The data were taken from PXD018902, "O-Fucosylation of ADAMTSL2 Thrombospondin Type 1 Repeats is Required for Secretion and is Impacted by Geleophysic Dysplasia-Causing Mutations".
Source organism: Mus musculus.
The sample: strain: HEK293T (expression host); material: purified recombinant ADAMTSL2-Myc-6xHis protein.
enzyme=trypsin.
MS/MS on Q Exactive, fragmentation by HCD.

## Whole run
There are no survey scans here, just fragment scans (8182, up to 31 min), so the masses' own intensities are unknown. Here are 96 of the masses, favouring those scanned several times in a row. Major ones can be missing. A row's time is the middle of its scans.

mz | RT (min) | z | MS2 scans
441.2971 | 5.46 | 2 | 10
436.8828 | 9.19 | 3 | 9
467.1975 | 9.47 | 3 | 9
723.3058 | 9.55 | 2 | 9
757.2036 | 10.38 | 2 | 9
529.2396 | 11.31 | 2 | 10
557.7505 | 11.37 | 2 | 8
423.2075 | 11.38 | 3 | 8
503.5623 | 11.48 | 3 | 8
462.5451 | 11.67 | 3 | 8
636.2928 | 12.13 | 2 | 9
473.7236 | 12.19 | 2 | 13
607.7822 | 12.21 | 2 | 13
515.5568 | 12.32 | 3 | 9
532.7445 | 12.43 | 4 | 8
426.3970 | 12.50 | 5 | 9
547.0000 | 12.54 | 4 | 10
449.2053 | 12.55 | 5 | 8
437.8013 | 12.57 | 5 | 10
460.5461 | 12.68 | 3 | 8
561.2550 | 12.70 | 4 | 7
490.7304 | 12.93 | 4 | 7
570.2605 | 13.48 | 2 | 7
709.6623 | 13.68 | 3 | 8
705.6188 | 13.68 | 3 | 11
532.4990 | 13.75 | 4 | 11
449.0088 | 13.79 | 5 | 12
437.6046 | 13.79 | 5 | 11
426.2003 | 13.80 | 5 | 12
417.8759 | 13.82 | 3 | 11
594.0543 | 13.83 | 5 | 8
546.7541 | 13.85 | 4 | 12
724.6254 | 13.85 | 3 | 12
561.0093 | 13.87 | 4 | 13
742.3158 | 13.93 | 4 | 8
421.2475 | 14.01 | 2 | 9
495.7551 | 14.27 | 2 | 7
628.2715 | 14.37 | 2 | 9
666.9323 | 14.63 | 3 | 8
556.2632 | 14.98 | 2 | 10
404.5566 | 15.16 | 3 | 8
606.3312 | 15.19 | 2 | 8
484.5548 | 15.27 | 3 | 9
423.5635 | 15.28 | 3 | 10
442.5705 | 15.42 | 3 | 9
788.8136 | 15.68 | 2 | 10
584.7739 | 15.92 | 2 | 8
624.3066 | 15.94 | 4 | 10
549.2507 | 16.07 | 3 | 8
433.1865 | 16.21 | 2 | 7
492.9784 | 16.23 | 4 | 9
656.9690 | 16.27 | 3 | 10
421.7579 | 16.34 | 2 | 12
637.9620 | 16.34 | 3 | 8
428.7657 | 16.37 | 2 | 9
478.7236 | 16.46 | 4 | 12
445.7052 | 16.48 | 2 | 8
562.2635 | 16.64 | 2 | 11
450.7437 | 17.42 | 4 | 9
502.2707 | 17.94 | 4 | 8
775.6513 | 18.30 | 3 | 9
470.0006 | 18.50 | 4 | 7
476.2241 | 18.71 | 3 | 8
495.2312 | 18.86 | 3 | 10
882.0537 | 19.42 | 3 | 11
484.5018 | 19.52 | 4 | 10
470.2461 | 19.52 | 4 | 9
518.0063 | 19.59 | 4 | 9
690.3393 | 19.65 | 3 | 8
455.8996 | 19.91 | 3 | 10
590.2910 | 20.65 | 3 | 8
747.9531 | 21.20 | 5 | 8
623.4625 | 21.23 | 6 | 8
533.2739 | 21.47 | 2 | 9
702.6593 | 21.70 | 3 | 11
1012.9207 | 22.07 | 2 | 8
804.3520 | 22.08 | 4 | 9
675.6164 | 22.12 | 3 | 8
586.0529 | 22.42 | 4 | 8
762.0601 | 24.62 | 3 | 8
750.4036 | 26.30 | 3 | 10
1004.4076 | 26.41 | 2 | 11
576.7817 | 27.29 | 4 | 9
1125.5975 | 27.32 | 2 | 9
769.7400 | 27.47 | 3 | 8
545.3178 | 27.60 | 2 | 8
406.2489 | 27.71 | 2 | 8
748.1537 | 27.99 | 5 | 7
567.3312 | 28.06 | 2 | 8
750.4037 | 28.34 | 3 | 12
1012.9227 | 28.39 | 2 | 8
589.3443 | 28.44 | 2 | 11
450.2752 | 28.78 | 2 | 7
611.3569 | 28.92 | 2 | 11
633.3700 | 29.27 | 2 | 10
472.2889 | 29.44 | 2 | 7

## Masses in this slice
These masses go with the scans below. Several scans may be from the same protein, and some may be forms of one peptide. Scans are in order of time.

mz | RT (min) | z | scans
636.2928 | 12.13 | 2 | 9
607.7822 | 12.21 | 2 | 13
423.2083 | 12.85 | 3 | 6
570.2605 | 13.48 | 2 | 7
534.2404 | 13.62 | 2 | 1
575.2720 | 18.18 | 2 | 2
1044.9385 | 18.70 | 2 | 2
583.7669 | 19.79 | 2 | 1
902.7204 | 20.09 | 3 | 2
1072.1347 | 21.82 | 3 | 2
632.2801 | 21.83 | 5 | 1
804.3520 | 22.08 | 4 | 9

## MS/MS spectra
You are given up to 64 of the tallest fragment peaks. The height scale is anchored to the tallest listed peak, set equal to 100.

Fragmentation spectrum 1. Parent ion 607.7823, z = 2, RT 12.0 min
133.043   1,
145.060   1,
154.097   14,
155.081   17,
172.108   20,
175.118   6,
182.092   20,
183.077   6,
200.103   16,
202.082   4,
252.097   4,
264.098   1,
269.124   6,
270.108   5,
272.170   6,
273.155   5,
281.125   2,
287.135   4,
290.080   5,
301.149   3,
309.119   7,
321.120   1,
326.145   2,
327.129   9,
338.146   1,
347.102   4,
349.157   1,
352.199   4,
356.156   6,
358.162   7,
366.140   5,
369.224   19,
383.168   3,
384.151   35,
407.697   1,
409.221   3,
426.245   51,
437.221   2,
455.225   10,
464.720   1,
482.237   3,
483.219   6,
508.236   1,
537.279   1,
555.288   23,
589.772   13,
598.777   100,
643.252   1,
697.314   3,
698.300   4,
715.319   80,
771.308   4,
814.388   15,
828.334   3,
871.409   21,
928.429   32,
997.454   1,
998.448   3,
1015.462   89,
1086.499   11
Fragment ions: y1 = 175.118 | y2 = 272.170 | y3 = 369.224 | y4 = 426.245 | y5 = 555.288 | y6 = 715.319 | y6++ = 358.162 | y7 = 814.388 | y7++ = 407.697 | y8 = 871.409 | y9 = 928.429 | y9++ = 464.720 | y10 = 1015.462 | y10++ = 508.236 | y11 = 1086.499 | b2 = 200.103 | b3 = 287.135 | y3-NH3 = 352.199 | y4-NH3 = 409.221 | y5-H2O = 537.279 | y6-H2O = 697.314 | y6-H2O++ = 349.157 | y10-H2O = 997.454 | b2-H2O = 182.092 | b2-NH3 = 183.077 | b3-H2O = 269.124 | b3-NH3 = 270.108 | b4-H2O = 326.145 | b4-NH3 = 327.129 | b5-H2O = 383.168 | b5-NH3 = 384.151 | b6-H2O = 482.237 | b6-NH3 = 483.219 | b7-NH3 = 643.252 | b8-H2O = 771.308 | b9-H2O = 828.334 | a2 = 172.108 | precursor-H2O++ = 598.777 | int. SG = 145.060 | int. GP = 155.081 | int. SGG = 202.082 | int. C[Carbamidomethyl]E = 290.080 | int. SGGV = 301.149 | int. C[Carbamidomethyl]EG = 347.102 | C(cam) immonium = 133.043
Top hit: QASGGVC[Carbamidomethyl]EGPPR 0.99
From: ADAMTS-like protein 2 (Adamtsl2, Q7TSK7)

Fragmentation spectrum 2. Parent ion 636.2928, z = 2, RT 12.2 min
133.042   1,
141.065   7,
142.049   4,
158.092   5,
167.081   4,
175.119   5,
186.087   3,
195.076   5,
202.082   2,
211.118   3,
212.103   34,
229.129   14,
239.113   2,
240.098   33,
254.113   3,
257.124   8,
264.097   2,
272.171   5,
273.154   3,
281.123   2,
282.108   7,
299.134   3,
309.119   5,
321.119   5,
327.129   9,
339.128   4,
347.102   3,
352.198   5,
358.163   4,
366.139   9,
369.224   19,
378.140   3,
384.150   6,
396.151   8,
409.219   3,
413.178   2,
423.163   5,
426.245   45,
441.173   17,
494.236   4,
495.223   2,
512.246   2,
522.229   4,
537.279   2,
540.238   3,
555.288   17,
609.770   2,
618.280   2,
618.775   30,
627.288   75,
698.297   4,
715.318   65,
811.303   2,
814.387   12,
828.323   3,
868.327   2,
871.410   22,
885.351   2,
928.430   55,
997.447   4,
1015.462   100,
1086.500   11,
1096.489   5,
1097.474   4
Against scan 1, this peptide measures about 57.02 Da heavier. The peaks in common include that scan's y5, y6, y6++, y7, y8, y9, y10 and y11. Moved by the same mass: that scan's b2 to 257.124.
Fragment ions: y1 = 175.119 | y2 = 272.171 | y3 = 369.224 | y4 = 426.245 | y5 = 555.288 | y6 = 715.318 | y6++ = 358.163 | y7 = 814.387 | y8 = 871.410 | y9 = 928.430 | y10 = 1015.462 | y11 = 1086.500 | b1 = 186.087 | b2 = 257.124 | b11 = 1097.474 | y3-NH3 = 352.198 | y4-NH3 = 409.219 | y5-H2O = 537.279 | y6-NH3 = 698.297 | y10-H2O = 997.447 | b2-H2O = 239.113 | b2-NH3 = 240.098 | b3-NH3 = 327.129 | b4-NH3 = 384.150 | b5-NH3 = 441.173 | b6-NH3 = 540.238 | b8-H2O = 828.323 | b9-H2O = 885.351 | a1 = 158.092 | a2 = 229.129 | precursor-H2O++ = 627.288 | int. SGG = 202.082 | int. C[Carbamidomethyl]EG = 347.102 | C(cam) immonium = 133.042
Top hit: [Carbamidomethyl]-QASGGVC[Carbamidomethyl]EGPPR 0.65
From: ADAMTS-like protein 2 (Adamtsl2, Q7TSK7), if the peptide is right

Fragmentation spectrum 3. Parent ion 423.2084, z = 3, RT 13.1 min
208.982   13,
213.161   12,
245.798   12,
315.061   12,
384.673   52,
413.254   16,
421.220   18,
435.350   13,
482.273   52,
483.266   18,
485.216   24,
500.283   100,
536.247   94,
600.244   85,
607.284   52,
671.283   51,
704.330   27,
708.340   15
Fragment ions: y3 = 485.216 | y4 = 600.244 | y5 = 671.283 | y6++ = 384.673 | b4 = 413.254 | b5 = 500.283 | y3-CH4SO = 421.220 | y4-CH4SO = 536.247 | y5-CH4SO = 607.284 | b5-H2O = 482.273 | b5-NH3 = 483.266
Top hit: KQGVSPADM[Oxidation]YR 0.99
From: ADAMTS-like protein 2 (Adamtsl2, Q7TSK7)

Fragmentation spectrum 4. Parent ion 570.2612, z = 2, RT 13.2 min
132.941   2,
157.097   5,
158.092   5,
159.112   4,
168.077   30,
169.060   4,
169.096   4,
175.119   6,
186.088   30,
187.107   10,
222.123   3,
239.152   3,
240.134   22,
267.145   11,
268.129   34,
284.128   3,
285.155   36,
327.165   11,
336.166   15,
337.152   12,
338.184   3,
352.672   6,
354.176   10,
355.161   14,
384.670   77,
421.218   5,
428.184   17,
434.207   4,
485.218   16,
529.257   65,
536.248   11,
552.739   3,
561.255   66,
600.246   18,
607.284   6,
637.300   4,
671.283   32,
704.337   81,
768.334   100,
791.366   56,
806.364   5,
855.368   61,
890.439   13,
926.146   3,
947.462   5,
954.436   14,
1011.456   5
Relative to scan 3, the neutral mass is about 128.10 Da lighter. Recurring here: scan 3's y3, y4, y5 and y6++. Moved by the same mass: scan 3's b4 to 285.155 (b3 here).
Fragment ions: y1 = 175.119 | y2 = 338.184 | y3 = 485.218 | y4 = 600.246 | y5 = 671.283 | y6 = 768.334 | y6++ = 384.670 | y7 = 855.368 | y7++ = 428.184 | y8 = 954.436 | y9 = 1011.456 | b2 = 186.088 | b3 = 285.155 | y3-CH4SO = 421.218 | y4-CH4SO = 536.248 | y5-CH4SO = 607.284 | y6-CH4SO = 704.337 | y6-CH4SO++ = 352.672 | y7-CH4SO = 791.366 | y8-CH4SO = 890.439 | y9-CH4SO = 947.462 | b2-H2O = 168.077 | b2-NH3 = 169.060 | b3-H2O = 267.145 | b3-NH3 = 268.129 | b4-H2O = 354.176 | b4-NH3 = 355.161 | b7-H2O = 637.300 | a2 = 158.092 | precursor-H2O++ = 561.255 | int. GV = 157.097 | int. VS-CO = 159.112 | int. PA = 169.096 | int. VS = 187.107
Top hit: QGVSPADM[Oxidation]YR 0.99
From: ADAMTS-like protein 2 (Adamtsl2, Q7TSK7)

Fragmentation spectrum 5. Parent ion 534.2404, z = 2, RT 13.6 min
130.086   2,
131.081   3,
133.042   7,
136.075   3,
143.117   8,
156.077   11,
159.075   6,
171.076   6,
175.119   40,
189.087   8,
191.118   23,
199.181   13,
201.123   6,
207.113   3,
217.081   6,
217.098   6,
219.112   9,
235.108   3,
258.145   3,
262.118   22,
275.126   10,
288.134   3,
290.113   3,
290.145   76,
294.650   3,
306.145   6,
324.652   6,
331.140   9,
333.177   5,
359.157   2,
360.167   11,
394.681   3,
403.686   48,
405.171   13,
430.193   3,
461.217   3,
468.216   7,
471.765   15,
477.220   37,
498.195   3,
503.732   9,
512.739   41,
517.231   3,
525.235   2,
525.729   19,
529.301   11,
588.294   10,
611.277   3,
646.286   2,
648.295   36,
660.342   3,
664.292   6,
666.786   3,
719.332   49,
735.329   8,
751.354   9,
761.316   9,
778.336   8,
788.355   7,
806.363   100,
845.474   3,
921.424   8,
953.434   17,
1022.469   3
Fragment ions: y1 = 175.119 | y2 = 290.145 | y3 = 405.171 | y5 = 648.295 | y5++ = 324.652 | y6 = 719.332 | y6++ = 360.167 | y7 = 806.363 | y7++ = 403.686 | y8 = 953.434 | y8++ = 477.220 | b2 = 262.118 | b7 = 778.336 | y7-H2O = 788.355 | y7-H2O++ = 394.681 | y8-H2O++ = 468.216 | b3-H2O = 331.140 | b6-NH3 = 646.286 | b7-NH3 = 761.316 | precursor-H2O++ = 525.235 | precursor-NH3++ = 525.729 | int. SA-CO = 131.081 | int. SA = 159.075 | int. FS-CO = 207.113 | int. FS-H2O = 217.098 | int. FS = 235.108 | int. FSA-H2O = 288.134 | int. FSA = 306.145 | int. DKD = 359.157 | int. ADKD = 430.193
Top hit: [Carbamyl]-AFSADKDDR 0.85
From: ADAMTS-like protein 2 (Adamtsl2, Q7TSK7)

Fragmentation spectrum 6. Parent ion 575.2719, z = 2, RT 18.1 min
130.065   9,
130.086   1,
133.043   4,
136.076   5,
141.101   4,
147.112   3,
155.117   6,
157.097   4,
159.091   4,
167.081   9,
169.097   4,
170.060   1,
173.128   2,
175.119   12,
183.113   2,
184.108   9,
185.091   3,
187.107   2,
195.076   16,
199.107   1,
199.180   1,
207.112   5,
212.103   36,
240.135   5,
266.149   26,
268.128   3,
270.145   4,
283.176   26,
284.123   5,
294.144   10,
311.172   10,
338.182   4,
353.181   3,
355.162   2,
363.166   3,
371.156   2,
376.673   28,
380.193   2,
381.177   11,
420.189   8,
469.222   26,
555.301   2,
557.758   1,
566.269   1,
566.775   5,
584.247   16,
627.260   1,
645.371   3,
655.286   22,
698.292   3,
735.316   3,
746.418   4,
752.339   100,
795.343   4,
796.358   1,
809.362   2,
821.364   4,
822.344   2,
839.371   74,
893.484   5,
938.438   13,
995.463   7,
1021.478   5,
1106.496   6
Fragment ions: y1 = 175.119 | y2 = 338.182 | y3 = 469.222 | y4 = 584.247 | y5 = 655.286 | y6 = 752.339 | y6++ = 376.673 | y7 = 839.371 | y7++ = 420.189 | y8 = 938.438 | y9 = 995.463 | b2 = 212.103 | b3 = 311.172 | y6-NH3 = 735.316 | y7-H2O = 821.364 | y7-NH3 = 822.344 | b2-NH3 = 195.076 | b3-NH3 = 294.144 | b4-H2O = 380.193 | b4-NH3 = 381.177 | a2 = 184.108 | a3 = 283.176 | precursor-H2O++ = 566.269 | int. PA-CO = 141.101 | int. GV = 157.097 | int. SP-H2O = 167.081 | int. PA = 169.097 | int. SP = 185.091 | int. VS = 187.107 | int. PAD = 284.123 | int. SPAD = 371.156 | Y immonium = 136.076
Top hit: [Delta:H(2)C(2)]-QGVSPADMYR 0.80
From: ADAMTS-like protein 2 (Adamtsl2, Q7TSK7), if the peptide is right

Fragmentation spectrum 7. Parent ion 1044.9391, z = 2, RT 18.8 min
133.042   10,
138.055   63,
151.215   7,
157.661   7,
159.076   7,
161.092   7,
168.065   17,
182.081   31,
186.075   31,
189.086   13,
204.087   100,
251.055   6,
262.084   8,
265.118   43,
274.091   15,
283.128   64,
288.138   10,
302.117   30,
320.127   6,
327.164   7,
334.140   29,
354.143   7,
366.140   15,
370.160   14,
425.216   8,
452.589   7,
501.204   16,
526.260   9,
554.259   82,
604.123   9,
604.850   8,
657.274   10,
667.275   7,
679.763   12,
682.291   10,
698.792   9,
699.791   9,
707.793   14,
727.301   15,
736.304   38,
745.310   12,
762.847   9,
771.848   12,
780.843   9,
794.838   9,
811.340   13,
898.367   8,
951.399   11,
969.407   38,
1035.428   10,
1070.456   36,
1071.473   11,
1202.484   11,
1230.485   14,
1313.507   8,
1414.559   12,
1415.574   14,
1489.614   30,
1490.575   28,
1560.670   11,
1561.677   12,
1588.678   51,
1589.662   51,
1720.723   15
Fragment ions: y1 = 182.081 | y2 = 283.128 | y3 = 370.160 | y4 = 501.204 | b4 = 425.216 | b5 = 554.259 | b7 = 811.340 | b8 = 898.367 | b9 = 969.407 | b10 = 1070.456 | b11 = 1230.485 | b14 = 1489.614 | b14++ = 745.310 | b15 = 1588.678 | b15++ = 794.838 | y2-H2O = 265.118 | b9-H2O = 951.399 | b12-H2O = 1313.507 | b13-H2O = 1414.559 | b13-H2O++ = 707.793 | b14-H2O++ = 736.304 | a5 = 526.260 | a11 = 1202.484 | a15 = 1560.670 | int. SA = 159.076 | int. ST-CO = 161.092 | int. ST = 189.086 | int. TC[Carbamidomethyl] = 262.084 | int. GVM = 288.138 | int. MST-H2O = 302.117 | int. MST = 320.127 | int. SHE = 354.143 | C(cam) immonium = 133.042 | b13-H2O isotope = 1415.574 | a15 isotope = 1561.677
Top hit: LSSHEPC[Carbamidomethyl]SATC[Carbamidomethyl]TTGVMSTY 0.99
From: ADAMTS-like protein 2 (Adamtsl2, Q7TSK7)

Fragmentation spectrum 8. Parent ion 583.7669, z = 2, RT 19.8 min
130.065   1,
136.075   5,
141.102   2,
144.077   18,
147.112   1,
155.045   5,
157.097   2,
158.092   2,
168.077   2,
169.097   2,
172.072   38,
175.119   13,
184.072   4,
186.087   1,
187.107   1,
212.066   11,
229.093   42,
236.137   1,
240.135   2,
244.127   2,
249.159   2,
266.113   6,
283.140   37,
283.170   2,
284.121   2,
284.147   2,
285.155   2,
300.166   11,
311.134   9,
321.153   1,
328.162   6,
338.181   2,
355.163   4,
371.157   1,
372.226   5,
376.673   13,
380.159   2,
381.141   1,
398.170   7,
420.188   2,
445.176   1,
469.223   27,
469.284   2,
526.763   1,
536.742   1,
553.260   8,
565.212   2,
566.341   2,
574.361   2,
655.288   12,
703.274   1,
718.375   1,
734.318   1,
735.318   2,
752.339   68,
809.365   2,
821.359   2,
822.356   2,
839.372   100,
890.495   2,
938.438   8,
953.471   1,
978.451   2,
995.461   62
Fragment ions: y1 = 175.119 | y2 = 338.181 | y3 = 469.223 | y5 = 655.288 | y6 = 752.339 | y6++ = 376.673 | y7 = 839.372 | y7++ = 420.188 | y8 = 938.438 | y9 = 995.461 | b1 = 172.072 | b2 = 229.093 | b3 = 328.162 | y1-NH3 = 158.092 | y2-NH3 = 321.153 | y6-NH3 = 735.318 | y7-H2O = 821.359 | b2-NH3 = 212.066 | b3-NH3 = 311.134 | b4-NH3 = 398.170 | a1 = 144.077 | a3 = 300.166 | int. PA-CO = 141.102 | int. GV = 157.097 | int. PA = 169.097 | int. VS = 187.107 | int. GVS = 244.127 | int. SPAD = 371.157 | Y immonium = 136.075
Top hit: [Carbamyl]-QGVSPADMYR 0.75
From: ADAMTS-like protein 2 (Adamtsl2, Q7TSK7), if the peptide is right

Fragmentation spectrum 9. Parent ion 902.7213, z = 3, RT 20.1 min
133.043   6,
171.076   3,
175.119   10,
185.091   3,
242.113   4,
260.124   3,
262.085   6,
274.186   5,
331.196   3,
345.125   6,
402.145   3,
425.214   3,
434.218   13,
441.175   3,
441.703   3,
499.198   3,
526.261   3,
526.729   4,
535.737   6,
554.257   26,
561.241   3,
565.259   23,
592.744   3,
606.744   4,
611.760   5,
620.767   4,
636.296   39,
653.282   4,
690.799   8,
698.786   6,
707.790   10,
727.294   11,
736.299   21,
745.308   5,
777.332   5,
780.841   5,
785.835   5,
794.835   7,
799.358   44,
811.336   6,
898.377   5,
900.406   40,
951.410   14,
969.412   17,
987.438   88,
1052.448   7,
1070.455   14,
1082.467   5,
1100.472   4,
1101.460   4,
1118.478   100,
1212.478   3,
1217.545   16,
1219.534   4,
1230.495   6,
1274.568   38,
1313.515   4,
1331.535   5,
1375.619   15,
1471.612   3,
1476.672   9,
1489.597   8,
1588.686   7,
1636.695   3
Against scan 7, this peptide measures about 617.28 Da heavier. The peaks in common include that scan's b8, b9, b10, b11, b14, b14++, b15 and b15++. Moved by the same mass: that scan's y1 to 799.358 (y6 here), y2 to 900.406 (y7 here), y3 to 987.438 (y8 here), y4 to 1118.478 (y9 here).
Fragment ions: y1 = 175.119 | y2 = 274.186 | y3 = 434.218 | y4 = 565.259 | y5 = 636.296 | y6 = 799.358 | y7 = 900.406 | y8 = 987.438 | y9 = 1118.478 | y10 = 1217.545 | y11 = 1274.568 | y12 = 1375.619 | y13 = 1476.672 | y14 = 1636.695 | b4 = 425.214 | b5 = 554.257 | b7 = 811.336 | b8 = 898.377 | b9 = 969.412 | b10 = 1070.455 | b10++ = 535.737 | b11 = 1230.495 | b12 = 1331.535 | b14 = 1489.597 | b14++ = 745.308 | b15 = 1588.686 | b15++ = 794.835 | y7-H2O++ = 441.703 | y9-H2O = 1100.472 | y9-NH3 = 1101.460 | b10-H2O = 1052.448 | b10-H2O++ = 526.729 | b11-H2O = 1212.478 | b11-H2O++ = 606.744 | b12-H2O = 1313.515 | b13-H2O++ = 707.790 | b14-H2O++ = 736.299 | b15-H2O++ = 785.835 | a5 = 526.261 | int. SAT-H2O = 242.113 | int. SAT = 260.124 | int. TC[Carbamidomethyl] = 262.085 | int. PC[Carbamidomethyl]S = 345.125 | int. SSHE = 441.175 | C(cam) immonium = 133.043
Top hit: LSSHEPC[Carbamidomethyl]SATC[Carbamidomethyl]TTGVMSTYAMC[Carbamidomethyl]VR 0.99
From: ADAMTS-like protein 2 (Adamtsl2, Q7TSK7)

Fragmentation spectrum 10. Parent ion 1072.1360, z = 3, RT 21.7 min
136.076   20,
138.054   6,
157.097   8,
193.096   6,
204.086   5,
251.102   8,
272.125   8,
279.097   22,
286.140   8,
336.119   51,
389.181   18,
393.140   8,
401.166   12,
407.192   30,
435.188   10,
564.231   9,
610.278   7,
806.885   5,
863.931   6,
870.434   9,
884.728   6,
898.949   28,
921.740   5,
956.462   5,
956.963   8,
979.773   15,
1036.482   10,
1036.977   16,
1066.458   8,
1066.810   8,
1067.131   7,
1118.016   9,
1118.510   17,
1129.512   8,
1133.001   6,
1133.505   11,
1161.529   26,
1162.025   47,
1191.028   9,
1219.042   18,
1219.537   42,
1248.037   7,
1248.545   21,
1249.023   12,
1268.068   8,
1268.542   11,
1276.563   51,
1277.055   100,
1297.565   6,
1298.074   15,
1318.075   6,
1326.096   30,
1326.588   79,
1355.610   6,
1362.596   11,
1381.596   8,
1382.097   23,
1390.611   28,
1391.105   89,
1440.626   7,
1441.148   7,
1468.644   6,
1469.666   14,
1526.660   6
Fragment ions: y5 = 610.278 | y9 = 1129.512 | y11 = 1355.610 | y13++ = 806.885 | y15++ = 898.949 | y16++ = 956.462 | y17++ = 1036.482 | y18++ = 1118.016 | y19++ = 1161.529 | y20++ = 1219.042 | y21++ = 1276.563 | y22++ = 1326.096 | y23++ = 1390.611 | y25++ = 1468.644 | b2 = 279.097 | b3 = 336.119 | b4 = 435.188 | b5 = 564.231 | y23-H2O++ = 1381.596 | y23-NH3++ = 1382.097 | b20-NH3++ = 1133.001 | a2 = 251.102 | a4 = 407.192 | precursor-NH3+++ = 1066.458 | int. DGV = 272.125 | int. GVE = 286.140 | int. DGVE = 401.166 | Y immonium = 136.076 | y16++ isotope = 956.963 | y17++ isotope = 1036.977 | y18++ isotope = 1118.510 | b20-NH3++ isotope = 1133.505 | y19++ isotope = 1162.025 | y20++ isotope = 1219.537 | y21++ isotope = 1277.055 | y22++ isotope = 1326.588 | y23++ isotope = 1391.105
Top hit: YDGVEVDDSYC[Carbamidomethyl]DALTRPEPVH[Carbamidomethyl]EFC[Carbamidomethyl]AGR 0.60 / YDGVEVDDSYC[Carbamidomethyl]DALTRPEPVHE[Carbamidomethyl]FC[Carbamidomethyl]AGR 0.10
Localization is not certain.
From: ADAMTS-like protein 2 (Adamtsl2, Q7TSK7), if the peptide is right

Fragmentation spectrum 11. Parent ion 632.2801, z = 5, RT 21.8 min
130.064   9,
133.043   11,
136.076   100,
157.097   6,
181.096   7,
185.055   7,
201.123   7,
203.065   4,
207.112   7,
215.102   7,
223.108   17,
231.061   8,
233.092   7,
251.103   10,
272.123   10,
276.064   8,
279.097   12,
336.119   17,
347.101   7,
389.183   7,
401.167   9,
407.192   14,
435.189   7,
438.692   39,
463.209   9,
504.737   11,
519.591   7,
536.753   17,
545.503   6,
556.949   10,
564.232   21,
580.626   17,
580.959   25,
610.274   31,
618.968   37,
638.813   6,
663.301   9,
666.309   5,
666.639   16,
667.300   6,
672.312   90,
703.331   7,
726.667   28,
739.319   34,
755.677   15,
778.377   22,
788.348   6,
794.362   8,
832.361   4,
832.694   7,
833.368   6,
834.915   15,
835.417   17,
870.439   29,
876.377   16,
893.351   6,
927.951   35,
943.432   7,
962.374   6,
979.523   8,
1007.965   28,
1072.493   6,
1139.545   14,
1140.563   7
Fragment ions: y4 = 463.209 | y5 = 610.274 | y6 = 739.319 | y7 = 876.377 | y7++ = 438.692 | y9 = 1072.493 | y9++ = 536.753 | y13++ = 778.377 | y14++ = 834.915 | y14+++ = 556.949 | y15++ = 870.439 | y15+++ = 580.626 | y16++ = 927.951 | y16+++ = 618.968 | y17++ = 1007.965 | y17+++ = 672.312 | y18+++ = 726.667 | y19+++ = 755.677 | y21+++ = 832.361 | b2 = 279.097 | b3 = 336.119 | b4 = 435.189 | b5 = 564.232 | b6 = 663.301 | b8 = 893.351 | b9-H2O = 962.374 | a2 = 251.103 | a4 = 407.192 | int. GV = 157.097 | int. DS-H2O = 185.055 | int. DS = 203.065 | int. VD = 215.102 | int. DD = 231.061 | int. DGV = 272.123 | int. C[Carbamidomethyl]D = 276.064 | int. C[Carbamidomethyl]DA = 347.101 | int. DGVE = 401.167 | C(cam) immonium = 133.043 | Y immonium = 136.076 | y15+++ isotope = 580.959 | y21+++ isotope = 832.694 | y14++ isotope = 835.417
Top hit: YDGVEVDDSYC[Carbamidomethyl]DALTRPEPVHEFC[Carbamidomethyl]AGR 0.99
From: ADAMTS-like protein 2 (Adamtsl2, Q7TSK7)

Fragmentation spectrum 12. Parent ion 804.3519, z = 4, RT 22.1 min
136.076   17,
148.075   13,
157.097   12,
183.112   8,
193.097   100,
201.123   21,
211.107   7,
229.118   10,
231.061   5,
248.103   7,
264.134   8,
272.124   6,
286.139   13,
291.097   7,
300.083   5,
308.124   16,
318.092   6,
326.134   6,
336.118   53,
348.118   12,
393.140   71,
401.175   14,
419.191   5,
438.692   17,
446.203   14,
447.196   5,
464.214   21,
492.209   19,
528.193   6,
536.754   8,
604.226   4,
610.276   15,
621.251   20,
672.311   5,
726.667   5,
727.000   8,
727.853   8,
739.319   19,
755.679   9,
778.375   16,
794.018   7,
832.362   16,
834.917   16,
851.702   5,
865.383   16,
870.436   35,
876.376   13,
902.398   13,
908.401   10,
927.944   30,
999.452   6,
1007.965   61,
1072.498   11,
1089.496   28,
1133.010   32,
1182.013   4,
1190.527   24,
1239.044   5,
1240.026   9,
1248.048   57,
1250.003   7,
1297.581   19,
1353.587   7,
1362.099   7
Against scan 11, this peptide measures about 57.01 Da heavier. Recurring here: that scan's y14++, y15++, y16++, y17++, y17+++, y18+++, y19+++ and y21+++. Shifted by that mass: scan 11's b2 to 336.118, b3 to 393.140, b4 to 492.209, b5 to 621.251.
Fragment ions: y5 = 610.276 | y6 = 739.319 | y7 = 876.376 | y7++ = 438.692 | y9 = 1072.498 | y9++ = 536.754 | y12++ = 727.853 | y13++ = 778.375 | y14++ = 834.917 | y15++ = 870.436 | y16++ = 927.944 | y17++ = 1007.965 | y17+++ = 672.311 | y18++ = 1089.496 | y18+++ = 726.667 | y19++ = 1133.010 | y19+++ = 755.679 | y20++ = 1190.527 | y20+++ = 794.018 | y21++ = 1248.048 | y21+++ = 832.362 | y22++ = 1297.581 | y22+++ = 865.383 | y23++ = 1362.099 | y23+++ = 908.401 | b2 = 336.118 | b3 = 393.140 | b4 = 492.209 | b5 = 621.251 | y17-NH3++ = 999.452 | y20-NH3++ = 1182.013 | y21-H2O++ = 1239.044 | y23-NH3++ = 1353.587 | a1 = 193.097 | a2 = 308.124 | a4 = 464.214 | int. GV = 157.097 | int. VE-CO = 201.123 | int. VE-H2O = 211.107 | int. VE = 229.118 | int. DD = 231.061 | int. DGV = 272.124 | int. GVE = 286.139 | int. DDS-H2O = 300.083 | int. DDS = 318.092 | Y immonium = 136.076 | y18+++ isotope = 727.000
Top hit: [Carbamidomethyl]-YDGVEVDDSYC[Carbamidomethyl]DALTRPEPVHEFC[Carbamidomethyl]AGR 0.70
From: ADAMTS-like protein 2 (Adamtsl2, Q7TSK7), if the peptide is right

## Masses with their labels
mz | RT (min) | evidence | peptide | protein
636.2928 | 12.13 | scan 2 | [Carbamidomethyl]-QASGGVC[Carbamidomethyl]EGPPR (uncertain) | Adamtsl2, if the peptide is right
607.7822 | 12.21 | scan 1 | QASGGVC[Carbamidomethyl]EGPPR | Adamtsl2
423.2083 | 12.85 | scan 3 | KQGVSPADM[Oxidation]YR | Adamtsl2
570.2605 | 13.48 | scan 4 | QGVSPADM[Oxidation]YR | Adamtsl2
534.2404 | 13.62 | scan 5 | [Carbamyl]-AFSADKDDR | Adamtsl2
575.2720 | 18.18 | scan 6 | [Delta:H(2)C(2)]-QGVSPADMYR (uncertain) | Adamtsl2, if the peptide is right
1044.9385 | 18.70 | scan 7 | LSSHEPC[Carbamidomethyl]SATC[Carbamidomethyl]TTGVMSTY | Adamtsl2
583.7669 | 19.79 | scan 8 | [Carbamyl]-QGVSPADMYR (uncertain) | Adamtsl2, if the peptide is right
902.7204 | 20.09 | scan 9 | LSSHEPC[Carbamidomethyl]SATC[Carbamidomethyl]TTGVMSTYAMC[Carbamidomethyl]VR | Adamtsl2
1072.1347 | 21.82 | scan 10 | YDGVEVDDSYC[Carbamidomethyl]DALTRPEPVH[Carbamidomethyl]EFC[Carbamidomethyl]AGR (uncertain) | Adamtsl2, if the peptide is right
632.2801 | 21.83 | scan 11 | YDGVEVDDSYC[Carbamidomethyl]DALTRPEPVHEFC[Carbamidomethyl]AGR | Adamtsl2
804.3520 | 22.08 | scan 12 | [Carbamidomethyl]-YDGVEVDDSYC[Carbamidomethyl]DALTRPEPVHEFC[Carbamidomethyl]AGR (uncertain) | Adamtsl2, if the peptide is right

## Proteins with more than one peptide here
- Scans 1, 3, 4, 5, 7, 9 and 11: 7 peptides of ADAMTS-like protein 2 (Adamtsl2, Q7TSK7). These scans cover residues 416-427, 440-448, 563-573 and 576-626 of its 957 residues. Scans 2, 6, 8, 10 and 12 may belong here too.